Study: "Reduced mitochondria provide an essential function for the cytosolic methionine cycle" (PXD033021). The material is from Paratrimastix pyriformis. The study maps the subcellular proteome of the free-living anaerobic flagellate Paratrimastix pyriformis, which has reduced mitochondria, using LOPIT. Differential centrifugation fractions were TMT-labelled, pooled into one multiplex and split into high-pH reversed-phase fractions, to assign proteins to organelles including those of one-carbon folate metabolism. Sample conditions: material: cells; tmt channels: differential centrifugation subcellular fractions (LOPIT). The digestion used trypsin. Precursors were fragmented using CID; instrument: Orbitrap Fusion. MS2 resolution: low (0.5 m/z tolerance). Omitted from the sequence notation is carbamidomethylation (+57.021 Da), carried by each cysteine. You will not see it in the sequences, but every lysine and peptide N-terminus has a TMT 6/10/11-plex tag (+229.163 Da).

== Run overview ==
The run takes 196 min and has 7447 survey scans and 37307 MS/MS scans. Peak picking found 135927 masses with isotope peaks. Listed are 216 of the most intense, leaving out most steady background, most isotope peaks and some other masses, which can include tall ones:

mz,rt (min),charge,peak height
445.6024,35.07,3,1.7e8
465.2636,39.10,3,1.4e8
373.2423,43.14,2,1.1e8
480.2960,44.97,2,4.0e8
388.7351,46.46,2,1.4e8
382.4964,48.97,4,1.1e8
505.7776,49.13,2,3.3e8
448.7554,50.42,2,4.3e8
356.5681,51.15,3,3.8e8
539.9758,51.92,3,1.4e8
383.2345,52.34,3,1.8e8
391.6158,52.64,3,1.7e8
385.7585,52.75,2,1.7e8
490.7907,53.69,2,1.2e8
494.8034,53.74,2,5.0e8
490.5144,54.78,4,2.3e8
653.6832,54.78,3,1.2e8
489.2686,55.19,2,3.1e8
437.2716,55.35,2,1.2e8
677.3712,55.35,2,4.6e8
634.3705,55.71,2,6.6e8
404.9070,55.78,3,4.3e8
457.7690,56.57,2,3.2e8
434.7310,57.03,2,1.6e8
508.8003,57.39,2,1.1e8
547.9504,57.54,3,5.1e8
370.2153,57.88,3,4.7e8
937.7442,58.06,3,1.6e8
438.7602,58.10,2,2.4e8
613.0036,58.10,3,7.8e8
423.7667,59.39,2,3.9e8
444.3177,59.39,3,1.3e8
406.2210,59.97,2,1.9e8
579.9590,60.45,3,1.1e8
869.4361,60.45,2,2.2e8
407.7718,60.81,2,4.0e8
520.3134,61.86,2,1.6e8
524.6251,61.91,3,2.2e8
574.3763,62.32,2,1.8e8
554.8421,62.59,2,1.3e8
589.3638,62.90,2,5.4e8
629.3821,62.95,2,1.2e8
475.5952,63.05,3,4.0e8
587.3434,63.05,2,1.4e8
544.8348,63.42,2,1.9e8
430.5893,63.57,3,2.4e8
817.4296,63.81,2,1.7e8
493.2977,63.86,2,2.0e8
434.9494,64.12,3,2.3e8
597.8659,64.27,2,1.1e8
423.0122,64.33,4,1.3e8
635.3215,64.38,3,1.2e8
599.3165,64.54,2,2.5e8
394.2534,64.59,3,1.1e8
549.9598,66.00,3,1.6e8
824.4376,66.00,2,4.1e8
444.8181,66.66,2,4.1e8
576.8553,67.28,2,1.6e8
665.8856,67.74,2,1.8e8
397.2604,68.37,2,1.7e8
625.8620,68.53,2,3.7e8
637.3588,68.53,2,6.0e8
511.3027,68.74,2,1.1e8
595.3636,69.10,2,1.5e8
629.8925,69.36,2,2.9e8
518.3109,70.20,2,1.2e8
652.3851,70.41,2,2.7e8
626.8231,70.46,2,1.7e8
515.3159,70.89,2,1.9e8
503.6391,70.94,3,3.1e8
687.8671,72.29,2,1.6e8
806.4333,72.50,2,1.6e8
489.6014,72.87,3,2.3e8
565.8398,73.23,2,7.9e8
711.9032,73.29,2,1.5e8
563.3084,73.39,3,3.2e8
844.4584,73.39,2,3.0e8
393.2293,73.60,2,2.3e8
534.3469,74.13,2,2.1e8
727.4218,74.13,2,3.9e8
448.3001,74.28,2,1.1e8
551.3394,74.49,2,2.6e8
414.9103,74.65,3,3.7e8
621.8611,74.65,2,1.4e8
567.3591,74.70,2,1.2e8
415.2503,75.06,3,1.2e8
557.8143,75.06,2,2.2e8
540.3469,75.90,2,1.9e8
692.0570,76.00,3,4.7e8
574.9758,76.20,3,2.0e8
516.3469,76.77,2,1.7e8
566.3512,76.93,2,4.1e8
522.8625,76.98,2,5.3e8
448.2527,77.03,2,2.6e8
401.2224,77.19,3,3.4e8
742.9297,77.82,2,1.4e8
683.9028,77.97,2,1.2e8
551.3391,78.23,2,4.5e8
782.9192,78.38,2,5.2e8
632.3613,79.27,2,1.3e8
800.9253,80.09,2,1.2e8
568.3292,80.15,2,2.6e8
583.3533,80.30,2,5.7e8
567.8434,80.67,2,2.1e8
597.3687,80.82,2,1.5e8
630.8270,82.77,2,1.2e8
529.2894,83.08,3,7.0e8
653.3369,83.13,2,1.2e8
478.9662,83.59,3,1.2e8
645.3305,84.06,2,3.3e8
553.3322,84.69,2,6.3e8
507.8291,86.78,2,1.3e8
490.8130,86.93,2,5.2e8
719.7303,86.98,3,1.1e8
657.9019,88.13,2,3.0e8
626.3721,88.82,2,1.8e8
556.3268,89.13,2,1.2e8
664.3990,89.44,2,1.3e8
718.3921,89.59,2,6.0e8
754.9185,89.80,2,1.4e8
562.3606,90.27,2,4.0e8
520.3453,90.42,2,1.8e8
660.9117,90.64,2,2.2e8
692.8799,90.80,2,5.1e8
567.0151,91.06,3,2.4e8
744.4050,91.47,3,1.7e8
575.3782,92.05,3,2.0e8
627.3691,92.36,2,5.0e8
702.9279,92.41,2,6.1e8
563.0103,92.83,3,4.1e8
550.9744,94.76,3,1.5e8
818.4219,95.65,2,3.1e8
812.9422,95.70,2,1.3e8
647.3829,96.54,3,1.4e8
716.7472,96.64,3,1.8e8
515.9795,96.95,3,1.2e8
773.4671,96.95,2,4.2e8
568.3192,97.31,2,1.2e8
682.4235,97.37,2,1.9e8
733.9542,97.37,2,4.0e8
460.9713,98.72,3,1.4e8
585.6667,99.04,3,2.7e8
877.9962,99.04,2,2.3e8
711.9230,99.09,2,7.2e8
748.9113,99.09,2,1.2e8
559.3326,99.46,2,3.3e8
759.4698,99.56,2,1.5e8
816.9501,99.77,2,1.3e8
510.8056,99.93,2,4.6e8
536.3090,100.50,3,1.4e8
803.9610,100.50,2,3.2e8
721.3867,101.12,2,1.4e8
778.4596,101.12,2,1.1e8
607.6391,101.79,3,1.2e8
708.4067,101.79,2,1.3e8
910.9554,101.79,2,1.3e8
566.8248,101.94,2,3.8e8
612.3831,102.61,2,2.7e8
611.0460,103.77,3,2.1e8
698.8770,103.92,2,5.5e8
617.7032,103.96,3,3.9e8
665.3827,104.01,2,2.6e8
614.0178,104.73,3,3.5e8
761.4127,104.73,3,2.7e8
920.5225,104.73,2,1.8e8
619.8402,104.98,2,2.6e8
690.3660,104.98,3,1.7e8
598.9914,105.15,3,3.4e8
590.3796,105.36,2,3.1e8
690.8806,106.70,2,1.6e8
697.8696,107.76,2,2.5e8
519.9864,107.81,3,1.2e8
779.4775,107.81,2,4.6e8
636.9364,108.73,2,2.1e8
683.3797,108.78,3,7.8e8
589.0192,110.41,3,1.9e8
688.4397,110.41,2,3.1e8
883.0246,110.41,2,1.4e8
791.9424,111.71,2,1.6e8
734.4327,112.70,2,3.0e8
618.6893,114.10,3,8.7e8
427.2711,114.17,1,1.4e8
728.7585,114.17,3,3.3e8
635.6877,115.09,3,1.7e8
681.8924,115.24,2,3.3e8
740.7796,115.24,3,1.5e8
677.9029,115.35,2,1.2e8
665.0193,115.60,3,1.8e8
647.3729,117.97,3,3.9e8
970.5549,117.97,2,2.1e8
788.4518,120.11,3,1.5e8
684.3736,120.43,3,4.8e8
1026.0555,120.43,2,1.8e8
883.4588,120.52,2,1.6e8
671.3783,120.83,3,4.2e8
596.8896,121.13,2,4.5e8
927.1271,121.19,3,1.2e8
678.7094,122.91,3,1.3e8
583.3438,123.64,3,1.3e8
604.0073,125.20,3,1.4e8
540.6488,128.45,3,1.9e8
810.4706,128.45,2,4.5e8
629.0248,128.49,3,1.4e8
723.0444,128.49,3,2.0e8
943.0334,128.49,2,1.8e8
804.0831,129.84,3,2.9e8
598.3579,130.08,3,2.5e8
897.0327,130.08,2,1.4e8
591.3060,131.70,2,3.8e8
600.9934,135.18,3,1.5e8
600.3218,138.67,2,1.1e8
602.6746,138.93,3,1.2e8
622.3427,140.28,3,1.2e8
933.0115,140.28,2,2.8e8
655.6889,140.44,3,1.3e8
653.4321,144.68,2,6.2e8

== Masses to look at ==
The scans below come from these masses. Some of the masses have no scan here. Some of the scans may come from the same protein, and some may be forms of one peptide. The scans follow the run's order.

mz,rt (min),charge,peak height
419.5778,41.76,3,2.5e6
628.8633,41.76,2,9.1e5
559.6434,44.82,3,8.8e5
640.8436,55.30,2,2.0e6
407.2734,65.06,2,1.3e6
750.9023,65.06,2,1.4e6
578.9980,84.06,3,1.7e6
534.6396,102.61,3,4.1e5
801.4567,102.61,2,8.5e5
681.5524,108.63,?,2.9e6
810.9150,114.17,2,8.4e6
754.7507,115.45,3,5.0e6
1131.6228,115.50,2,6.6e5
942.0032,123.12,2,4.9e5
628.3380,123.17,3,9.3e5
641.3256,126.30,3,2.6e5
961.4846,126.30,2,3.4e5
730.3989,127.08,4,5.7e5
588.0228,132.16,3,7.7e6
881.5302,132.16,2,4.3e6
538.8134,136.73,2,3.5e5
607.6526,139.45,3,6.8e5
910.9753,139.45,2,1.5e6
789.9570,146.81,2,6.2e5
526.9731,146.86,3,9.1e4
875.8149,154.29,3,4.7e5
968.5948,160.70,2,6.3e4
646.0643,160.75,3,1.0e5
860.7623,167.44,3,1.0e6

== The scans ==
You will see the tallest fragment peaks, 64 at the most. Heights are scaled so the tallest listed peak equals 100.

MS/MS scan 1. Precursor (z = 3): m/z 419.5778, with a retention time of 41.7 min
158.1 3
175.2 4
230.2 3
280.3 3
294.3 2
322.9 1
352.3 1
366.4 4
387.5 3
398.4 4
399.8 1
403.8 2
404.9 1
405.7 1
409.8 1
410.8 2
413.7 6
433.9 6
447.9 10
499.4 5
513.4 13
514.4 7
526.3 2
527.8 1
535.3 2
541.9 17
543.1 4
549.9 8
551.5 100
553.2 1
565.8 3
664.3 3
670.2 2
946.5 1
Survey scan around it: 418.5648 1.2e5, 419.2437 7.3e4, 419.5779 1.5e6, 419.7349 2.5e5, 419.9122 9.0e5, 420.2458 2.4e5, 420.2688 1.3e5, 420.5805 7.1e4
Proposed peptides: {"KGSYMGR": 0.99}
Peak annotations:
158.1 3 y1-17
175.2 4 y1
230.2 3 n/a
280.3 3 n/a
294.3 2 b1^2
322.9 1 n/a
352.3 1 n/a
366.4 4 b3^2
387.5 3 n/a
398.4 4 n/a
399.8 1 n/a
403.8 2 n/a
404.9 1 n/a
405.7 1 n/a
409.8 1 n/a
410.8 2 n/a
413.7 6 precursor-18^3
433.9 6 n/a
447.9 10 b4^2
499.4 5 n/a
513.4 13 b5^2
514.4 7 n/a
526.3 2 y4
527.8 1 n/a
535.3 2 n/a
541.9 17 b6^2
543.1 4 n/a
549.9 8 n/a
551.5 100 n/a
553.2 1 n/a
565.8 3 n/a
664.3 3 n/a
670.2 2 y6
946.5 1 n/a

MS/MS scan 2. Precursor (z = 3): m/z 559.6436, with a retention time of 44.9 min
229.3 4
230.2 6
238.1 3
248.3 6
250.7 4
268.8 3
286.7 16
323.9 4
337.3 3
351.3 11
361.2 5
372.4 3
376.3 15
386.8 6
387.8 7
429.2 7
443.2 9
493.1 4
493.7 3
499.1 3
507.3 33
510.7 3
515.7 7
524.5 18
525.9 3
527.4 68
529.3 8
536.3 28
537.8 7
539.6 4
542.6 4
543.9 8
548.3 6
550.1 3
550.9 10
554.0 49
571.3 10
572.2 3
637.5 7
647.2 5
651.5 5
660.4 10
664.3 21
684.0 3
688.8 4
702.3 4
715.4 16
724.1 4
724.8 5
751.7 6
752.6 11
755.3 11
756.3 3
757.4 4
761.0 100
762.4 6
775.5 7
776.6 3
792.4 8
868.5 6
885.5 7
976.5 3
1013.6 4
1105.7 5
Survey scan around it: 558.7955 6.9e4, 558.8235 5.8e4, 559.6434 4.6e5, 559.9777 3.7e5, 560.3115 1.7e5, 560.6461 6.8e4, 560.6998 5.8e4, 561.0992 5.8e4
Proposed peptides: {"ARDEALQQCK": 0.99}
Peak annotations:
229.3 4 n/a
230.2 6 n/a
238.1 3 n/a
248.3 6 n/a
250.7 4 n/a
268.8 3 n/a
286.7 16 b3^2
323.9 4 n/a
337.3 3 n/a
351.3 11 b4^2
361.2 5 n/a
372.4 3 n/a
376.3 15 y1
386.8 6 b5^2
387.8 7 n/a
429.2 7 n/a
443.2 9 b6^2
493.1 4 n/a
493.7 3 n/a
499.1 3 n/a
507.3 33 b7^2
510.7 3 n/a
515.7 7 n/a
524.5 18 n/a
525.9 3 n/a
527.4 68 n/a
529.3 8 n/a
536.3 28 y2
537.8 7 n/a
539.6 4 n/a
542.6 4 n/a
543.9 8 n/a
548.3 6 n/a
550.1 3 n/a
550.9 10 n/a
554.0 49 n/a
571.3 10 b8^2
572.2 3 n/a
637.5 7 n/a
647.2 5 n/a
651.5 5 b9^2
660.4 10 n/a
664.3 21 y3
684.0 3 n/a
688.8 4 y9^2
702.3 4 n/a
715.4 16 n/a
724.1 4 n/a
724.8 5 n/a
751.7 6 n/a
752.6 11 n/a
755.3 11 b5-17
756.3 3 b5-17 13C
757.4 4 n/a
761.0 100 n/a
762.4 6 n/a
775.5 7 n/a
776.6 3 n/a
792.4 8 y4
868.5 6 n/a
885.5 7 b6
976.5 3 y6
1013.6 4 b7
1105.7 5 y7

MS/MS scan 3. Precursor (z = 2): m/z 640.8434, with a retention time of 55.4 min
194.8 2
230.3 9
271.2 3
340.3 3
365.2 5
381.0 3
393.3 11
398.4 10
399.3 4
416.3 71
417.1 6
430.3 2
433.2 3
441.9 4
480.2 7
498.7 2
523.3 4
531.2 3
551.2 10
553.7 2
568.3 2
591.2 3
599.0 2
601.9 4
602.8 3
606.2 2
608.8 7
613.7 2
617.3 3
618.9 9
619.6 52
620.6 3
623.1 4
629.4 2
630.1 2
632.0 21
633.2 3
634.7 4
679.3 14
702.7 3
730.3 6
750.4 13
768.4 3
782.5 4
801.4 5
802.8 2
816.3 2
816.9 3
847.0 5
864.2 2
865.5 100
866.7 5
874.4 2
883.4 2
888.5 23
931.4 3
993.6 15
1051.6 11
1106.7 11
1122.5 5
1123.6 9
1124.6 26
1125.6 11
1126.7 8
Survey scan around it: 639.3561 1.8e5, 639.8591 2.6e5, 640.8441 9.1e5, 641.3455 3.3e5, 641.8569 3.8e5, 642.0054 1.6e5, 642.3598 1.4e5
Proposed peptides: {"YSAQADQLR": 0.99}
Peak annotations:
194.8 2 n/a
230.3 9 n/a
271.2 3 y2-17
340.3 3 n/a
365.2 5 a1
381.0 3 n/a
393.3 11 b1
398.4 10 y3-18
399.3 4 n/a
416.3 71 y3
417.1 6 y3 13C
430.3 2 n/a
433.2 3 n/a
441.9 4 n/a
480.2 7 b2
498.7 2 n/a
523.3 4 a3
531.2 3 y4
551.2 10 b3
553.7 2 n/a
568.3 2 n/a
591.2 3 n/a
599.0 2 n/a
601.9 4 n/a
602.8 3 n/a
606.2 2 n/a
608.8 7 n/a
613.7 2 n/a
617.3 3 n/a
618.9 9 n/a
619.6 52 n/a
620.6 3 n/a
623.1 4 n/a
629.4 2 n/a
630.1 2 n/a
632.0 21 precursor-18^2
633.2 3 n/a
634.7 4 n/a
679.3 14 b4
702.7 3 n/a
730.3 6 y6
750.4 13 b5
768.4 3 n/a
782.5 4 n/a
801.4 5 y7
802.8 2 n/a
816.3 2 n/a
816.9 3 n/a
847.0 5 n/a
864.2 2 n/a
865.5 100 b6
866.7 5 n/a
874.4 2 n/a
883.4 2 n/a
888.5 23 y8
931.4 3 n/a
993.6 15 b7
1051.6 11 n/a
1106.7 11 b8
1122.5 5 n/a
1123.6 9 n/a
1124.6 26 n/a
1125.6 11 n/a
1126.7 8 n/a

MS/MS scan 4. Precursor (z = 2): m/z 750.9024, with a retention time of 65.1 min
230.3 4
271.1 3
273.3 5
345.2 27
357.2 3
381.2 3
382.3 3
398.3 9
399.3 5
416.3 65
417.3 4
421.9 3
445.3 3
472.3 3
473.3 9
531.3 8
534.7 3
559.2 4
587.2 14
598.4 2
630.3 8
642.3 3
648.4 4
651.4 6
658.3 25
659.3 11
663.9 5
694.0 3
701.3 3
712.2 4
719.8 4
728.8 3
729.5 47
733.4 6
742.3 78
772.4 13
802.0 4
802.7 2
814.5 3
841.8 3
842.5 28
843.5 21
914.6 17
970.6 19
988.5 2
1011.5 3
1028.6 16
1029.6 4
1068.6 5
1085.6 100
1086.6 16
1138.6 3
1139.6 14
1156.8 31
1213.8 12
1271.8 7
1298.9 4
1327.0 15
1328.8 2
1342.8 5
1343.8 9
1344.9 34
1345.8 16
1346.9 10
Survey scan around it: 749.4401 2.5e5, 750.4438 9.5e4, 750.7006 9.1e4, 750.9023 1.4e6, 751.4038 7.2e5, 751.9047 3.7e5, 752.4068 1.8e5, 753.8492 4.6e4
Proposed peptides: {"DQNAALQDQLR": 0.99}
Peak annotations:
230.3 4 n/a
271.1 3 y2-17
273.3 5 n/a
345.2 27 b1
357.2 3 n/a
381.2 3 n/a
382.3 3 n/a
398.3 9 y3-18
399.3 5 n/a
416.3 65 y3
417.3 4 y3 13C
421.9 3 n/a
445.3 3 a2
472.3 3 n/a
473.3 9 b2
531.3 8 y4
534.7 3 n/a
559.2 4 n/a
587.2 14 b3
598.4 2 n/a
630.3 8 a4
642.3 3 y5-17
648.4 4 n/a
651.4 6 n/a
658.3 25 b4
659.3 11 n/a
663.9 5 n/a
694.0 3 n/a
701.3 3 n/a
712.2 4 n/a
719.8 4 n/a
728.8 3 n/a
729.5 47 b5
733.4 6 n/a
742.3 78 precursor-18^2
772.4 13 y6
802.0 4 n/a
802.7 2 n/a
814.5 3 a6
841.8 3 n/a
842.5 28 b6
843.5 21 y7
914.6 17 y8
970.6 19 b7
988.5 2 n/a
1011.5 3 n/a
1028.6 16 y9
1029.6 4 y9 13C
1068.6 5 b8-17
1085.6 100 b8
1086.6 16 b8 13C
1138.6 3 y10-18
1139.6 14 y10-17
1156.8 31 y10
1213.8 12 b9
1271.8 7 n/a
1298.9 4 n/a
1327.0 15 n/a
1328.8 2 n/a
1342.8 5 n/a
1343.8 9 n/a
1344.9 34 n/a
1345.8 16 n/a
1346.9 10 n/a

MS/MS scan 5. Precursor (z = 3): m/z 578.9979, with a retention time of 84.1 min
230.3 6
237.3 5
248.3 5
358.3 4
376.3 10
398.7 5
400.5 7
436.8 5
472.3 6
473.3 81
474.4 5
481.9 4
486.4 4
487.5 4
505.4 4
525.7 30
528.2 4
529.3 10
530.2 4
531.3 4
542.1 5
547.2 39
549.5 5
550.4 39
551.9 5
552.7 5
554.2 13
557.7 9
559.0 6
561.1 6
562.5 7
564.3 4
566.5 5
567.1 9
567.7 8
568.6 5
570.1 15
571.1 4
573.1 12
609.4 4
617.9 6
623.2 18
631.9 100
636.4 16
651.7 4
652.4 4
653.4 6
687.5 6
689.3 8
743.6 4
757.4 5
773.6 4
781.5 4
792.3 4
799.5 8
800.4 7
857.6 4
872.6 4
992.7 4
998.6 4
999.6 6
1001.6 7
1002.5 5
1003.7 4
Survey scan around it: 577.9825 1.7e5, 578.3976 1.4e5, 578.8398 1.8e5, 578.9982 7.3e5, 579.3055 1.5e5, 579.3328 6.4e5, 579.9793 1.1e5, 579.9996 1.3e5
Proposed peptides: unknown

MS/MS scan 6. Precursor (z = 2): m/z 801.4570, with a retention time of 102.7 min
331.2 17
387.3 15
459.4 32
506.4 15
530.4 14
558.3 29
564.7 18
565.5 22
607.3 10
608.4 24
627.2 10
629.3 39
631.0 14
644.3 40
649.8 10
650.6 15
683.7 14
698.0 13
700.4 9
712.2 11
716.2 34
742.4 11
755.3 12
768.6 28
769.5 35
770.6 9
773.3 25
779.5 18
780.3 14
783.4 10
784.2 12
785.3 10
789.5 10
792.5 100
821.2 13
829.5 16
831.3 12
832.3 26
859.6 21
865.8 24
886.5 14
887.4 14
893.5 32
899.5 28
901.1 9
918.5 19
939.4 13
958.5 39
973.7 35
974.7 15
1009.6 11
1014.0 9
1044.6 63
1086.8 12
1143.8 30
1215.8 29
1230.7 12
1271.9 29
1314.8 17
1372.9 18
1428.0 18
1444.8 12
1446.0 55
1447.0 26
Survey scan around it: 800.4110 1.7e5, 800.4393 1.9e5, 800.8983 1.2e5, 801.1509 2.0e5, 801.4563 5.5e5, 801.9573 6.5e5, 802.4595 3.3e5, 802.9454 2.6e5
Proposed peptides: {"TQVASLEQEVLR": 0.99}
Peak annotations:
331.2 17 b1
387.3 15 y3
459.4 32 b2
506.4 15 n/a
530.4 14 a3
558.3 29 b3
564.7 18 n/a
565.5 22 n/a
607.3 10 n/a
608.4 24 n/a
627.2 10 n/a
629.3 39 b4
631.0 14 n/a
644.3 40 y5
649.8 10 n/a
650.6 15 n/a
683.7 14 n/a
698.0 13 n/a
700.4 9 n/a
712.2 11 n/a
716.2 34 b5
742.4 11 n/a
755.3 12 n/a
768.6 28 n/a
769.5 35 n/a
770.6 9 n/a
773.3 25 y6
779.5 18 n/a
780.3 14 n/a
783.4 10 n/a
784.2 12 n/a
785.3 10 n/a
789.5 10 n/a
792.5 100 precursor-18^2
821.2 13 n/a
829.5 16 b6
831.3 12 n/a
832.3 26 n/a
859.6 21 n/a
865.8 24 n/a
886.5 14 y7
887.4 14 n/a
893.5 32 n/a
899.5 28 n/a
901.1 9 n/a
918.5 19 n/a
939.4 13 n/a
958.5 39 b7
973.7 35 y8
974.7 15 y8 13C
1009.6 11 n/a
1014.0 9 n/a
1044.6 63 y9
1086.8 12 n/a
1143.8 30 y10
1215.8 29 n/a
1230.7 12 n/a
1271.9 29 y11
1314.8 17 b10
1372.9 18 n/a
1428.0 18 n/a
1444.8 12 n/a
1446.0 55 n/a
1447.0 26 n/a

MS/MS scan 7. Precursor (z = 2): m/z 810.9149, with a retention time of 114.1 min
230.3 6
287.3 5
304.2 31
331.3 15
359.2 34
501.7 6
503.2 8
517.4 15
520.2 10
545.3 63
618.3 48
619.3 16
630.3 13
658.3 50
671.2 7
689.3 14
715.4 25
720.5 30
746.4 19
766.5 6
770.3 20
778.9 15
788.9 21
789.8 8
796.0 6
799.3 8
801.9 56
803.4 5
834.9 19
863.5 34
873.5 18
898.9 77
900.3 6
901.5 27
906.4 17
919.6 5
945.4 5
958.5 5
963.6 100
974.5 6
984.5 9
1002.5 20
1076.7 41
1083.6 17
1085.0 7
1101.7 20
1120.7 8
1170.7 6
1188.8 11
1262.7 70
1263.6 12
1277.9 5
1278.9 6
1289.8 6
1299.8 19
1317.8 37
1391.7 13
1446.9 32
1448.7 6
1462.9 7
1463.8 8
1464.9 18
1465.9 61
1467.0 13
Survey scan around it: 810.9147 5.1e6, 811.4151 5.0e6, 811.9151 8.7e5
Proposed peptides: {"EWIGWTVSEER": 0.99}
Peak annotations:
230.3 6 n/a
287.3 5 y2-17
304.2 31 y2
331.3 15 a1
359.2 34 b1
501.7 6 n/a
503.2 8 y4-17
517.4 15 a2
520.2 10 y4
545.3 63 b2
618.3 48 n/a
619.3 16 n/a
630.3 13 a3
658.3 50 b3
671.2 7 n/a
689.3 14 n/a
715.4 25 b4
720.5 30 y6
746.4 19 n/a
766.5 6 n/a
770.3 20 n/a
778.9 15 n/a
788.9 21 n/a
789.8 8 n/a
796.0 6 n/a
799.3 8 n/a
801.9 56 precursor-18^2
803.4 5 n/a
834.9 19 n/a
863.5 34 n/a
873.5 18 a5
898.9 77 n/a
900.3 6 n/a
901.5 27 b5
906.4 17 y7
919.6 5 n/a
945.4 5 y8-18
958.5 5 n/a
963.6 100 y8
974.5 6 a6
984.5 9 b6-18
1002.5 20 b6
1076.7 41 y9
1083.6 17 b7-18
1085.0 7 n/a
1101.7 20 b7
1120.7 8 n/a
1170.7 6 b8-18
1188.8 11 b8
1262.7 70 y10
1263.6 12 y10 13C
1277.9 5 n/a
1278.9 6 n/a
1289.8 6 a9
1299.8 19 b9-18
1317.8 37 b9
1391.7 13 n/a
1446.9 32 b10
1448.7 6 n/a
1462.9 7 n/a
1463.8 8 n/a
1464.9 18 n/a
1465.9 61 n/a
1467.0 13 n/a

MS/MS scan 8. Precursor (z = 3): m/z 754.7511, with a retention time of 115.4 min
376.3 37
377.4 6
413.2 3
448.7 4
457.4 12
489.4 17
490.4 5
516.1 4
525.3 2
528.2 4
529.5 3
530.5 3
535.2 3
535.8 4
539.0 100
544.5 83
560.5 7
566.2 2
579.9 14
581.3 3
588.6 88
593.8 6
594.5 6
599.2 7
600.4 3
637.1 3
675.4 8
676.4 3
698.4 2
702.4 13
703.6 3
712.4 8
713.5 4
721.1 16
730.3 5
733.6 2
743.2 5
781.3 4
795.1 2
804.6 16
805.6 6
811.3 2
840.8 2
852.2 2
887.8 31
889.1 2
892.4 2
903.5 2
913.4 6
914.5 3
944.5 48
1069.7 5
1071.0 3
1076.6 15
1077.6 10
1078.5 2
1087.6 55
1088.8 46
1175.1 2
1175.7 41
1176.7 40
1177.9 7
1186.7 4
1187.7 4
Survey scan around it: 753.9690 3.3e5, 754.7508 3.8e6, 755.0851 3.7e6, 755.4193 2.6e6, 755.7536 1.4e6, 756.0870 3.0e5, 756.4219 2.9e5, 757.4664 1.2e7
Proposed peptides: {"TIGSNPNYVPSVEDALK": 0.99}
Peak annotations:
376.3 37 y1
377.4 6 y1 13C
413.2 3 n/a
448.7 4 n/a
457.4 12 b7^2
489.4 17 y2
490.4 5 y2 13C
516.1 4 n/a
525.3 2 n/a
528.2 4 n/a
529.5 3 n/a
530.5 3 n/a
535.2 3 n/a
535.8 4 n/a
539.0 100 b8^2
544.5 83 y8^2
560.5 7 y3
566.2 2 n/a
579.9 14 n/a
581.3 3 n/a
588.6 88 b9^2
593.8 6 n/a
594.5 6 n/a
599.2 7 n/a
600.4 3 n/a
637.1 3 n/a
675.4 8 n/a
676.4 3 n/a
698.4 2 n/a
702.4 13 b5
703.6 3 b5 13C
712.4 8 n/a
713.5 4 n/a
721.1 16 b12-18^2
730.3 5 n/a
733.6 2 n/a
743.2 5 n/a
781.3 4 n/a
795.1 2 n/a
804.6 16 y5
805.6 6 y5 13C
811.3 2 n/a
840.8 2 n/a
852.2 2 n/a
887.8 31 b15^2
889.1 2 n/a
892.4 2 n/a
903.5 2 y6
913.4 6 b7
914.5 3 b7 13C
944.5 48 b16^2
1069.7 5 n/a
1071.0 3 n/a
1076.6 15 b8
1077.6 10 b8 13C
1078.5 2 n/a
1087.6 55 y8
1088.8 46 y8 13C
1175.1 2 n/a
1175.7 41 b9
1176.7 40 n/a
1177.9 7 n/a
1186.7 4 y9
1187.7 4 n/a

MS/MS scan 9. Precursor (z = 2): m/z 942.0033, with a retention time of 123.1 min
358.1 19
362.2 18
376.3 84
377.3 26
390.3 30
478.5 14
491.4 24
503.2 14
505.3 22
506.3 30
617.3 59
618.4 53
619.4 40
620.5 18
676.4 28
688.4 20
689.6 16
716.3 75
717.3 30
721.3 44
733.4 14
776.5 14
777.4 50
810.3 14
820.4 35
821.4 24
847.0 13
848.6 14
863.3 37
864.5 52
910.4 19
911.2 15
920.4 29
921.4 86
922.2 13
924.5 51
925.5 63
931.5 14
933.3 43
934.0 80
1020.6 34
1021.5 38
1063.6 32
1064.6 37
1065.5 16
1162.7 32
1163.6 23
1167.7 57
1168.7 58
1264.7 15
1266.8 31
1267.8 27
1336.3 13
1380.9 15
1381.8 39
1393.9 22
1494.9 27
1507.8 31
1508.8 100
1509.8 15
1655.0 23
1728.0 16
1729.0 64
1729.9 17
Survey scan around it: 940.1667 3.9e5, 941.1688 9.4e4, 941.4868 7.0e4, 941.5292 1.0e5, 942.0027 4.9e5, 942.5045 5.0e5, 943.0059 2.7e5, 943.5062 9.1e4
Proposed peptides: {"CLNVFAEVTEDK": 0.99}
Peak annotations:
358.1 19 y1-18
362.2 18 a1
376.3 84 y1
377.3 26 y1 13C
390.3 30 b1
478.5 14 n/a
491.4 24 y2
503.2 14 b2
505.3 22 n/a
506.3 30 n/a
617.3 59 b3
618.4 53 n/a
619.4 40 n/a
620.5 18 n/a
676.4 28 n/a
688.4 20 a4
689.6 16 n/a
716.3 75 b4
717.3 30 b4 13C
721.3 44 y4
733.4 14 n/a
776.5 14 n/a
777.4 50 n/a
810.3 14 n/a
820.4 35 y5
821.4 24 y5 13C
847.0 13 n/a
848.6 14 n/a
863.3 37 b5
864.5 52 n/a
910.4 19 n/a
911.2 15 n/a
920.4 29 n/a
921.4 86 n/a
922.2 13 n/a
924.5 51 n/a
925.5 63 n/a
931.5 14 y6-18
933.3 43 precursor-18^2
934.0 80 n/a
1020.6 34 y7
1021.5 38 n/a
1063.6 32 b7
1064.6 37 n/a
1065.5 16 n/a
1162.7 32 b8
1163.6 23 b8 13C
1167.7 57 y8
1168.7 58 n/a
1264.7 15 n/a
1266.8 31 y9
1267.8 27 y9 13C
1336.3 13 n/a
1380.9 15 y10
1381.8 39 n/a
1393.9 22 n/a
1494.9 27 n/a
1507.8 31 b11
1508.8 100 n/a
1509.8 15 n/a
1655.0 23 n/a
1728.0 16 n/a
1729.0 64 n/a
1729.9 17 n/a

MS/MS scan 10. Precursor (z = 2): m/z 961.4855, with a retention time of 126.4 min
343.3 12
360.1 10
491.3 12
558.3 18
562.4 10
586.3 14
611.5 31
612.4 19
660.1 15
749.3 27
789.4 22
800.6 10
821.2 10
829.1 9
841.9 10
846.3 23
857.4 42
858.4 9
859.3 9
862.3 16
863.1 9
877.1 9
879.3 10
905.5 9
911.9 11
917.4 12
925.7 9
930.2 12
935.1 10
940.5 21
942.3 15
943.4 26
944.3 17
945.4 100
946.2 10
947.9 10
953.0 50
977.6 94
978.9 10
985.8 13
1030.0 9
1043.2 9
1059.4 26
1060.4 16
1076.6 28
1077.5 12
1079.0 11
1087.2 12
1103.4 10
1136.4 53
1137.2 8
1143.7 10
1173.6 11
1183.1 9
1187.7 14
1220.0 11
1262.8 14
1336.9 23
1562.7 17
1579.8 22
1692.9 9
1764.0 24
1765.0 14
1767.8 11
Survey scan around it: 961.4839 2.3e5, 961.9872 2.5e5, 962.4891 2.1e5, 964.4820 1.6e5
Proposed peptides: {"LNEYLDVWGNEQGR": 0.99}
Peak annotations:
343.3 12 b1
360.1 10 y3
491.3 12 n/a
558.3 18 a3
562.4 10 n/a
586.3 14 b3
611.5 31 n/a
612.4 19 n/a
660.1 15 n/a
749.3 27 b4
789.4 22 n/a
800.6 10 n/a
821.2 10 n/a
829.1 9 n/a
841.9 10 n/a
846.3 23 y7
857.4 42 n/a
858.4 9 n/a
859.3 9 n/a
862.3 16 b5
863.1 9 b5 13C
877.1 9 n/a
879.3 10 n/a
905.5 9 n/a
911.9 11 n/a
917.4 12 n/a
925.7 9 n/a
930.2 12 n/a
935.1 10 n/a
940.5 21 n/a
942.3 15 n/a
943.4 26 n/a
944.3 17 n/a
945.4 100 y8
946.2 10 y8 13C
947.9 10 n/a
953.0 50 n/a
977.6 94 b6
978.9 10 n/a
985.8 13 n/a
1030.0 9 n/a
1043.2 9 n/a
1059.4 26 b7-17
1060.4 16 n/a
1076.6 28 b7
1077.5 12 b7 13C
1079.0 11 n/a
1087.2 12 n/a
1103.4 10 n/a
1136.4 53 n/a
1137.2 8 n/a
1143.7 10 n/a
1173.6 11 y10
1183.1 9 n/a
1187.7 14 n/a
1220.0 11 n/a
1262.8 14 b8
1336.9 23 n/a
1562.7 17 b11
1579.8 22 y13
1692.9 9 n/a
1764.0 24 n/a
1765.0 14 n/a
1767.8 11 n/a

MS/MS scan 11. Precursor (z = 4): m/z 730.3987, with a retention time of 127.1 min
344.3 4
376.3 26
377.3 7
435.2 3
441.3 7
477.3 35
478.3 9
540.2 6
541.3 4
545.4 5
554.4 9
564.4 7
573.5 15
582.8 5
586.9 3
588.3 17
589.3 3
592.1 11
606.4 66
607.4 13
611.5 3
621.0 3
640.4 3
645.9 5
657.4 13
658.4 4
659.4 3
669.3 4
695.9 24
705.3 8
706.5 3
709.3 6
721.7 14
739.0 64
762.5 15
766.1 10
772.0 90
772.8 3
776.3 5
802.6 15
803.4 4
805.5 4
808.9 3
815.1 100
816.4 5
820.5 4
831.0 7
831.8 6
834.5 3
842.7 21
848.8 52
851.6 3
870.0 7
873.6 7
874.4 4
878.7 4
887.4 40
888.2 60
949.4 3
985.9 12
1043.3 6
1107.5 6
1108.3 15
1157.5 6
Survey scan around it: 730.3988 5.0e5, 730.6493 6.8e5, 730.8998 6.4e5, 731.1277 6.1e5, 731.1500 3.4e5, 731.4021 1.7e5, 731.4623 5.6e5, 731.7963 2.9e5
Proposed peptides: {"SCVEIDHVAHLIGLPVDEVETK": 0.99}
Peak annotations:
344.3 4 n/a
376.3 26 y1
377.3 7 y1 13C
435.2 3 n/a
441.3 7 n/a
477.3 35 y2
478.3 9 y2 13C
540.2 6 n/a
541.3 4 n/a
545.4 5 n/a
554.4 9 b13^3 or y13-18^3
564.4 7 n/a
573.5 15 y8^2
582.8 5 n/a
586.9 3 n/a
588.3 17 y3-18
589.3 3 n/a
592.1 11 b14^3
606.4 66 y3
607.4 13 y3 13C
611.5 3 n/a
621.0 3 n/a
640.4 3 n/a
645.9 5 n/a
657.4 13 n/a
658.4 4 n/a
659.4 3 n/a
669.3 4 n/a
695.9 24 b17^3
705.3 8 b4
706.5 3 b4 13C
709.3 6 n/a
721.7 14 n/a
739.0 64 y18^3 or b18^3
762.5 15 y12-18^2
766.1 10 n/a
772.0 90 n/a
772.8 3 n/a
776.3 5 n/a
802.6 15 b12^2
803.4 4 n/a
805.5 4 n/a
808.9 3 n/a
815.1 100 y20^3 or b20^3
816.4 5 y5-18
820.5 4 n/a
831.0 7 n/a
831.8 6 n/a
834.5 3 y5
842.7 21 n/a
848.8 52 b21^3
851.6 3 n/a
870.0 7 n/a
873.6 7 n/a
874.4 4 n/a
878.7 4 n/a
887.4 40 b14^2
888.2 60 n/a
949.4 3 y6
985.9 12 b16^2
1043.3 6 n/a
1107.5 6 n/a
1108.3 15 n/a
1157.5 6 n/a

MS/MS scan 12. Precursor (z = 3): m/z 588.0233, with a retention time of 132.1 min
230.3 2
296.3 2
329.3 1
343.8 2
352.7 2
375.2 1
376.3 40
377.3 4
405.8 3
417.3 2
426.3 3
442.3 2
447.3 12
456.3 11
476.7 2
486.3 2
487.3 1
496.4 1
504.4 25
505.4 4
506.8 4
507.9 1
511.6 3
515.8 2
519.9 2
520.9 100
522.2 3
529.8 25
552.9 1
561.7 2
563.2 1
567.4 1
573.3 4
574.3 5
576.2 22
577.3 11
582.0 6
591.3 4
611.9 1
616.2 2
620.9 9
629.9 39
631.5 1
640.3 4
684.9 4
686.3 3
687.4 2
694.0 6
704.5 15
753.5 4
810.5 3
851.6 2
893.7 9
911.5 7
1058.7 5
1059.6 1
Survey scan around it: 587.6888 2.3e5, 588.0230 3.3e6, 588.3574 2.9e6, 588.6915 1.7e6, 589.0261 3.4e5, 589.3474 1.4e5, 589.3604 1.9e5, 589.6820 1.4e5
Proposed peptides: {"APIELGTFLSQK": 0.99}
Peak annotations:
230.3 2 n/a
296.3 2 n/a
329.3 1 n/a
343.8 2 n/a
352.7 2 n/a
375.2 1 n/a
376.3 40 y1
377.3 4 y1 13C
405.8 3 b6^2
417.3 2 n/a
426.3 3 y5^2
442.3 2 n/a
447.3 12 b7-18^2
456.3 11 b7^2
476.7 2 n/a
486.3 2 n/a
487.3 1 n/a
496.4 1 n/a
504.4 25 y2
505.4 4 n/a
506.8 4 n/a
507.9 1 n/a
511.6 3 n/a
515.8 2 n/a
519.9 2 n/a
520.9 100 b8-18^2
522.2 3 n/a
529.8 25 b8^2
552.9 1 n/a
561.7 2 n/a
563.2 1 n/a
567.4 1 n/a
573.3 4 n/a
574.3 5 y3-17
576.2 22 n/a
577.3 11 n/a
582.0 6 n/a
591.3 4 y3
611.9 1 n/a
616.2 2 n/a
620.9 9 b10-18^2
629.9 39 b10^2
631.5 1 n/a
640.3 4 b4
684.9 4 b11-18^2
686.3 3 n/a
687.4 2 n/a
694.0 6 b11^2
704.5 15 y4
753.5 4 b5
810.5 3 b6
851.6 2 n/a
893.7 9 n/a
911.5 7 b7
1058.7 5 b8
1059.6 1 b8 13C

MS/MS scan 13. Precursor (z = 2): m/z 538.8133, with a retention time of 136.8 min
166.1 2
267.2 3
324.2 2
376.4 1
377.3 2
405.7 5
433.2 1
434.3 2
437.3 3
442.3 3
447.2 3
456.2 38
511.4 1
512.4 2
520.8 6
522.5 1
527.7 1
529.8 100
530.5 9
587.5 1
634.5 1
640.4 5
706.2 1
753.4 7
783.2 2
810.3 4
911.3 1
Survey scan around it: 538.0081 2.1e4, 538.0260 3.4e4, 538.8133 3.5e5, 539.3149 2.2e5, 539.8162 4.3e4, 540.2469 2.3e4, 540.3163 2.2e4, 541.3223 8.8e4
Proposed peptides: {"APIELGTF": 0.99}
Peak annotations:
166.1 2 y1
267.2 3 y2
324.2 2 y3
376.4 1 n/a
377.3 2 n/a
405.7 5 n/a
433.2 1 n/a
434.3 2 n/a
437.3 3 y4
442.3 3 n/a
447.2 3 n/a
456.2 38 n/a
511.4 1 b3
512.4 2 n/a
520.8 6 n/a
522.5 1 n/a
527.7 1 n/a
529.8 100 precursor-18^2
530.5 9 n/a
587.5 1 n/a
634.5 1 n/a
640.4 5 b4
706.2 1 n/a
753.4 7 b5
783.2 2 n/a
810.3 4 n/a
911.3 1 n/a

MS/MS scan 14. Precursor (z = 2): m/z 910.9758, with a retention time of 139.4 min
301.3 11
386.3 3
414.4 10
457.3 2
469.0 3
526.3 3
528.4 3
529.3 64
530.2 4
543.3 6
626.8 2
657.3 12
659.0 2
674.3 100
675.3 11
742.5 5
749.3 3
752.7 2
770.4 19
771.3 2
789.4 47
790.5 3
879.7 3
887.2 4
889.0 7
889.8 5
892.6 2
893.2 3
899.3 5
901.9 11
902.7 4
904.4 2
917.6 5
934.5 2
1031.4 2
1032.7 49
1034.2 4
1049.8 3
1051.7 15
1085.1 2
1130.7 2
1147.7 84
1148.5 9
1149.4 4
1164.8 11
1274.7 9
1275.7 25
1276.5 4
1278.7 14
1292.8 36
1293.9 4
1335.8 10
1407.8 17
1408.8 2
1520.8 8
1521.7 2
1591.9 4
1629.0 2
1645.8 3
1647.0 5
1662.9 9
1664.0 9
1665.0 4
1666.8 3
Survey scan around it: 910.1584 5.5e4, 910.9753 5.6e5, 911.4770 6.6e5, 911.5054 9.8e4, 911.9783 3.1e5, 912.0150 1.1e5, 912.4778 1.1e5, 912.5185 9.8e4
Proposed peptides: {"AIDQLFDDMGPTLR": 0.99}
Peak annotations:
301.3 11 b1
386.3 3 n/a
414.4 10 b2
457.3 2 n/a
469.0 3 n/a
526.3 3 n/a
528.4 3 n/a
529.3 64 b3
530.2 4 b3 13C
543.3 6 y5
626.8 2 n/a
657.3 12 b4 or y6-17
659.0 2 n/a
674.3 100 y6
675.3 11 y6 13C
742.5 5 a5
749.3 3 n/a
752.7 2 n/a
770.4 19 b5
771.3 2 b5 13C
789.4 47 y7
790.5 3 y7 13C
879.7 3 n/a
887.2 4 n/a
889.0 7 n/a
889.8 5 n/a
892.6 2 n/a
893.2 3 n/a
899.3 5 n/a
901.9 11 precursor-18^2
902.7 4 n/a
904.4 2 y8
917.6 5 b6
934.5 2 n/a
1031.4 2 n/a
1032.7 49 b7
1034.2 4 n/a
1049.8 3 n/a
1051.7 15 y9
1085.1 2 n/a
1130.7 2 b8-17
1147.7 84 b8
1148.5 9 b8 13C
1149.4 4 n/a
1164.8 11 y10
1274.7 9 y11-18
1275.7 25 y11-17
1276.5 4 y11-17 13C
1278.7 14 b9
1292.8 36 y11
1293.9 4 y11 13C
1335.8 10 b10
1407.8 17 y12
1408.8 2 y12 13C
1520.8 8 y13
1521.7 2 y13 13C
1591.9 4 n/a
1629.0 2 b13-18
1645.8 3 n/a
1647.0 5 b13
1662.9 9 n/a
1664.0 9 n/a
1665.0 4 n/a
1666.8 3 n/a

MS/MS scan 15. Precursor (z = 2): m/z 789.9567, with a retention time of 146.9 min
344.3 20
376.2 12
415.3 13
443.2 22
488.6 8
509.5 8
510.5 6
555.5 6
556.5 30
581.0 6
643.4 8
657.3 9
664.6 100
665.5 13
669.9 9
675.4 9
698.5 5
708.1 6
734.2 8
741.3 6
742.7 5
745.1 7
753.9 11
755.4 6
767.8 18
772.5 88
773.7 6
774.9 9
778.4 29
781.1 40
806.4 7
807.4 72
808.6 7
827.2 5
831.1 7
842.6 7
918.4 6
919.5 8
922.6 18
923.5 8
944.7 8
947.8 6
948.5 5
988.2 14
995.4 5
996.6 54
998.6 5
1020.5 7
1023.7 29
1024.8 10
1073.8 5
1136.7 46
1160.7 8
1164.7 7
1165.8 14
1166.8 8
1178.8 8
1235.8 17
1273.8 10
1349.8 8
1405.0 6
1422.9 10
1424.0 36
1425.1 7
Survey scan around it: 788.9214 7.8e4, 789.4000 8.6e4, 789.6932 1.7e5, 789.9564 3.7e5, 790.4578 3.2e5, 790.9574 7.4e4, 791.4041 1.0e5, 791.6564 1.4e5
Proposed peptides: {"NVITDFTASLLR": 0.99}
Peak annotations:
344.3 20 b1
376.2 12 n/a
415.3 13 a2
443.2 22 n/a
488.6 8 n/a
509.5 8 n/a
510.5 6 n/a
555.5 6 n/a
556.5 30 b3
581.0 6 n/a
643.4 8 y6-17
657.3 9 n/a
664.6 100 n/a
665.5 13 n/a
669.9 9 n/a
675.4 9 n/a
698.5 5 n/a
708.1 6 n/a
734.2 8 n/a
741.3 6 n/a
742.7 5 n/a
745.1 7 n/a
753.9 11 n/a
755.4 6 b5-17
767.8 18 n/a
772.5 88 b5
773.7 6 n/a
774.9 9 n/a
778.4 29 n/a
781.1 40 precursor-18^2
806.4 7 n/a
807.4 72 y7
808.6 7 y7 13C
827.2 5 n/a
831.1 7 n/a
842.6 7 n/a
918.4 6 n/a
919.5 8 b6
922.6 18 y8
923.5 8 y8 13C
944.7 8 n/a
947.8 6 n/a
948.5 5 n/a
988.2 14 n/a
995.4 5 n/a
996.6 54 n/a
998.6 5 n/a
1020.5 7 b7
1023.7 29 y9
1024.8 10 y9 13C
1073.8 5 n/a
1136.7 46 y10
1160.7 8 b9-18
1164.7 7 n/a
1165.8 14 n/a
1166.8 8 n/a
1178.8 8 b9
1235.8 17 y11
1273.8 10 b10-18
1349.8 8 n/a
1405.0 6 b11
1422.9 10 n/a
1424.0 36 n/a
1425.1 7 n/a

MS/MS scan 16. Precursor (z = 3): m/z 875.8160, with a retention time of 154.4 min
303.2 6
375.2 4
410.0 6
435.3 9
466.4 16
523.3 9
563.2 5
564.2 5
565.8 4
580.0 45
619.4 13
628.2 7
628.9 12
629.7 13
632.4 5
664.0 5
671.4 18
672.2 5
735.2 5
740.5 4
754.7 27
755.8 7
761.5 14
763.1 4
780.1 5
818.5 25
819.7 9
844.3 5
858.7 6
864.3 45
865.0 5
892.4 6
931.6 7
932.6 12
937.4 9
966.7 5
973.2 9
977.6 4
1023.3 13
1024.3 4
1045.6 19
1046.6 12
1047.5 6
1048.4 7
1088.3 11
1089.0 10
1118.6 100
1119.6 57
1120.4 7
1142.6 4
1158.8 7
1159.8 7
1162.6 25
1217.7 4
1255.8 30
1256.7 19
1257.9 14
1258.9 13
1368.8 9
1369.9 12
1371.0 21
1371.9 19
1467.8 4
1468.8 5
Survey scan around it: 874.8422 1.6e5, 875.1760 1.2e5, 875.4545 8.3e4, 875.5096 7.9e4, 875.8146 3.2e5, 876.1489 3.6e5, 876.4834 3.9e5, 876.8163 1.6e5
Proposed peptides: {"IAGTVFLNIVLHPEEMTVEQR": 0.99}
Peak annotations:
303.2 6 y2
375.2 4 n/a
410.0 6 n/a
435.3 9 n/a
466.4 16 b7^2
523.3 9 n/a
563.2 5 n/a
564.2 5 n/a
565.8 4 n/a
580.0 45 b9^2
619.4 13 y10-18^2
628.2 7 y10^2
628.9 12 n/a
629.7 13 b10^2
632.4 5 y5
664.0 5 n/a
671.4 18 b5
672.2 5 b5 13C
735.2 5 n/a
740.5 4 n/a
754.7 27 b12^2
755.8 7 n/a
761.5 14 n/a
763.1 4 n/a
780.1 5 n/a
818.5 25 b6
819.7 9 n/a
844.3 5 n/a
858.7 6 b14-18^2
864.3 45 n/a
865.0 5 n/a
892.4 6 y7
931.6 7 b7
932.6 12 n/a
937.4 9 n/a
966.7 5 n/a
973.2 9 n/a
977.6 4 n/a
1023.3 13 n/a
1024.3 4 n/a
1045.6 19 b8
1046.6 12 b8 13C
1047.5 6 n/a
1048.4 7 b17^2
1088.3 11 n/a
1089.0 10 n/a
1118.6 100 y9
1119.6 57 y9 13C
1120.4 7 n/a
1142.6 4 n/a
1158.8 7 b9
1159.8 7 n/a
1162.6 25 b19^2
1217.7 4 n/a
1255.8 30 y10
1256.7 19 y10 13C
1257.9 14 n/a
1258.9 13 n/a
1368.8 9 y11
1369.9 12 n/a
1371.0 21 b11
1371.9 19 b11 13C
1467.8 4 y12
1468.8 5 n/a

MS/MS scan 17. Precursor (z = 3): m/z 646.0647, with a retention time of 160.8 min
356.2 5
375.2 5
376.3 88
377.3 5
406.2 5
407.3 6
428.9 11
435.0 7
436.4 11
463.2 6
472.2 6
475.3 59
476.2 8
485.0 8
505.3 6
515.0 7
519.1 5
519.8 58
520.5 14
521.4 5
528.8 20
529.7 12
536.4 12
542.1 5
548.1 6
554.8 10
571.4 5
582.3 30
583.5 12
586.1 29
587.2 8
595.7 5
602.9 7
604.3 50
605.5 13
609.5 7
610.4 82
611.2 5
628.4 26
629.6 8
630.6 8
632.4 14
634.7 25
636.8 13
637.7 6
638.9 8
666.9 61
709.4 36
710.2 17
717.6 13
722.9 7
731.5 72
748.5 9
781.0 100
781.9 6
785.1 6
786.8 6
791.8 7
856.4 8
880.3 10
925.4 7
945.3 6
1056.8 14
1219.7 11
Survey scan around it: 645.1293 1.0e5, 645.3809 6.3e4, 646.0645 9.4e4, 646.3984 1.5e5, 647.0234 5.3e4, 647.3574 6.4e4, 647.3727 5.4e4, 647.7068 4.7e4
Proposed peptides: {"IEVTLASLYLEVK": 0.99}
Peak annotations:
356.2 5 n/a
375.2 5 n/a
376.3 88 y1
377.3 5 y1 13C
406.2 5 n/a
407.3 6 n/a
428.9 11 b6^2
435.0 7 n/a
436.4 11 n/a
463.2 6 n/a
472.2 6 n/a
475.3 59 y2
476.2 8 y2 13C
485.0 8 n/a
505.3 6 n/a
515.0 7 n/a
519.1 5 n/a
519.8 58 b8-18^2
520.5 14 n/a
521.4 5 n/a
528.8 20 b8^2
529.7 12 n/a
536.4 12 n/a
542.1 5 n/a
548.1 6 n/a
554.8 10 n/a
571.4 5 b3
582.3 30 n/a
583.5 12 n/a
586.1 29 n/a
587.2 8 n/a
595.7 5 n/a
602.9 7 n/a
604.3 50 y3
605.5 13 n/a
609.5 7 n/a
610.4 82 b9^2
611.2 5 n/a
628.4 26 n/a
629.6 8 n/a
630.6 8 n/a
632.4 14 n/a
634.7 25 n/a
636.8 13 n/a
637.7 6 n/a
638.9 8 n/a
666.9 61 b10^2
709.4 36 n/a
710.2 17 n/a
717.6 13 y4
722.9 7 n/a
731.5 72 b11^2
748.5 9 n/a
781.0 100 b12^2
781.9 6 n/a
785.1 6 n/a
786.8 6 n/a
791.8 7 n/a
856.4 8 b6
880.3 10 n/a
925.4 7 n/a
945.3 6 n/a
1056.8 14 b8
1219.7 11 b9

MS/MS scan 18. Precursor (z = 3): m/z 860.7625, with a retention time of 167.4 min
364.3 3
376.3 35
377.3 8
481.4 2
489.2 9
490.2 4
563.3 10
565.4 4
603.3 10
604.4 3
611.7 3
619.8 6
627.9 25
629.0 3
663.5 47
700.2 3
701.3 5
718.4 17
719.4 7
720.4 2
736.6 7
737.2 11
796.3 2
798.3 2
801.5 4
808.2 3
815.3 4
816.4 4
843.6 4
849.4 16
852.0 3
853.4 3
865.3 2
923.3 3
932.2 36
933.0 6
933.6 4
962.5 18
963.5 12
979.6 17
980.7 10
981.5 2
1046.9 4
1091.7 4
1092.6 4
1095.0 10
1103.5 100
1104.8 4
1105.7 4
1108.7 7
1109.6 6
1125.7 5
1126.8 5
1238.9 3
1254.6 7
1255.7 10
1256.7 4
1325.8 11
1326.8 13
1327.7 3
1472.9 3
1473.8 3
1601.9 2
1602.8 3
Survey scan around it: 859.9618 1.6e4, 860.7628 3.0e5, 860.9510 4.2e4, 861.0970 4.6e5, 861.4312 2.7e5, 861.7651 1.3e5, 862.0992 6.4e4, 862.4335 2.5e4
Proposed peptides: {"TAYSYFYEAFENFDNLK": 0.99}
Peak annotations:
364.3 3 n/a
376.3 35 y1
377.3 8 y1 13C
481.4 2 n/a
489.2 9 y2
490.2 4 n/a
563.3 10 b7^2
565.4 4 b3
603.3 10 y3
604.4 3 y3 13C
611.7 3 n/a
619.8 6 n/a
627.9 25 b8^2
629.0 3 n/a
663.5 47 b9^2
700.2 3 n/a
701.3 5 n/a
718.4 17 y4
719.4 7 n/a
720.4 2 n/a
736.6 7 n/a
737.2 11 b10^2
796.3 2 n/a
798.3 2 n/a
801.5 4 n/a
808.2 3 n/a
815.3 4 b5
816.4 4 n/a
843.6 4 n/a
849.4 16 b12-18^2
852.0 3 n/a
853.4 3 n/a
865.3 2 n/a
923.3 3 n/a
932.2 36 b13^2
933.0 6 n/a
933.6 4 n/a
962.5 18 b6
963.5 12 b6 13C
979.6 17 y6
980.7 10 y6 13C
981.5 2 n/a
1046.9 4 n/a
1091.7 4 y7-17
1092.6 4 y7-17 13C
1095.0 10 n/a
1103.5 100 n/a
1104.8 4 n/a
1105.7 4 n/a
1108.7 7 y7
1109.6 6 y7 13C
1125.7 5 n/a
1126.8 5 n/a
1238.9 3 n/a
1254.6 7 b8
1255.7 10 y8
1256.7 4 y8 13C
1325.8 11 b9
1326.8 13 y9
1327.7 3 y9 13C
1472.9 3 b10
1473.8 3 b10 13C
1601.9 2 n/a
1602.8 3 n/a

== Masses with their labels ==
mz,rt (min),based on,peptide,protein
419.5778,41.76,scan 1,KGSYMGR,Decapping nuclease (A0ABQ8UGG1)
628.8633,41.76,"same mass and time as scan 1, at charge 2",KGSYMGR,Decapping nuclease (A0ABQ8UGG1)
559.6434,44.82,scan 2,ARDEALQQCK,E3 ubiquitin protein ligase (A0ABQ8UPF6)
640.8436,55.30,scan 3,YSAQADQLR,E3 ubiquitin protein ligase (A0ABQ8UPF6)
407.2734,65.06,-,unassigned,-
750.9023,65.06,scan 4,DQNAALQDQLR,E3 ubiquitin protein ligase (A0ABQ8UPF6)
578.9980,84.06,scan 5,unassigned,-
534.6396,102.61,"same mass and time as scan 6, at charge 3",TQVASLEQEVLR,E3 ubiquitin protein ligase (A0ABQ8UPF6)
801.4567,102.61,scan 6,TQVASLEQEVLR,E3 ubiquitin protein ligase (A0ABQ8UPF6)
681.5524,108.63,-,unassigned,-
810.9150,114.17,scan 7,EWIGWTVSEER,26S proteasome non-ATPase regulatory subunit 11 (A0ABQ8UUI3)
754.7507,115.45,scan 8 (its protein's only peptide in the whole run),TIGSNPNYVPSVEDALK,Saposin B-type domain-containing protein (A0ABQ8UH61) (rests on one peptide)
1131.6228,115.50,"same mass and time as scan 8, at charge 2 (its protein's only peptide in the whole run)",TIGSNPNYVPSVEDALK,Saposin B-type domain-containing protein (A0ABQ8UH61) (rests on one peptide)
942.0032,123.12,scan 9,CLNVFAEVTEDK,26S proteasome non-ATPase regulatory subunit 11 (A0ABQ8UUI3)
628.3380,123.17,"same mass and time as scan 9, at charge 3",CLNVFAEVTEDK,26S proteasome non-ATPase regulatory subunit 11 (A0ABQ8UUI3)
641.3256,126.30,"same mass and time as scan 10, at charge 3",LNEYLDVWGNEQGR,RING-type domain-containing protein (A0ABQ8U980)
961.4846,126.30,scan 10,LNEYLDVWGNEQGR,RING-type domain-containing protein (A0ABQ8U980)
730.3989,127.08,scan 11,SCVEIDHVAHLIGLPVDEVETK,26S proteasome non-ATPase regulatory subunit 11 (A0ABQ8UUI3)
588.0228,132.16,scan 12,APIELGTFLSQK,Decapping nuclease (A0ABQ8UGG1)
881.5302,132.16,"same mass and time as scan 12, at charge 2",APIELGTFLSQK,Decapping nuclease (A0ABQ8UGG1)
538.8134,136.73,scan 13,APIELGTF,Decapping nuclease (A0ABQ8UGG1)
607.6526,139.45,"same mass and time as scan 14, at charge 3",AIDQLFDDMGPTLR,RING-type domain-containing protein (A0ABQ8U980)
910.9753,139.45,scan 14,AIDQLFDDMGPTLR,RING-type domain-containing protein (A0ABQ8U980)
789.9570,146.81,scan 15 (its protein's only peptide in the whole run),NVITDFTASLLR,BTB domain-containing protein (A0ABQ8UIV8) (rests on one peptide)
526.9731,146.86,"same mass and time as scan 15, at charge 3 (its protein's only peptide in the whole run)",NVITDFTASLLR,BTB domain-containing protein (A0ABQ8UIV8) (rests on one peptide)
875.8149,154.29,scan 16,IAGTVFLNIVLHPEEMTVEQR,Decapping nuclease (A0ABQ8UGG1)
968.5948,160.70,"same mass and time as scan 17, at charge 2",IEVTLASLYLEVK,26S proteasome non-ATPase regulatory subunit 11 (A0ABQ8UUI3)
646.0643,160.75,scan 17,IEVTLASLYLEVK,26S proteasome non-ATPase regulatory subunit 11 (A0ABQ8UUI3)
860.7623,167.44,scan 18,TAYSYFYEAFENFDNLK,26S proteasome non-ATPase regulatory subunit 11 (A0ABQ8UUI3)

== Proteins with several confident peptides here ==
- Scans 1, 12, 13 and 16: 4 peptides of Decapping nuclease (PAPYR_6546, A0ABQ8UGG1). These scans cover residues 24-35 and 122-149 of its 524 residues.
- Scans 2, 3, 4 and 6: 4 peptides of E3 ubiquitin protein ligase (PAPYR_3545, A0ABQ8UPF6). These scans cover residues 158-168, 201-209, 366-377 and 677-686 of its 961 residues.
- Scans 7, 9, 11, 17 and 18: 5 peptides of 26S proteasome non-ATPase regulatory subunit 11 (PAPYR_1388, A0ABQ8UUI3). These scans cover residues 77-87, 94-106, 191-207, 307-328 and 348-359 of its 386 residues.
- Scans 10 and 14: 2 peptides of RING-type domain-containing protein (PAPYR_9085, A0ABQ8U980). These scans cover residues 129-142 and 239-252 of its 582 residues.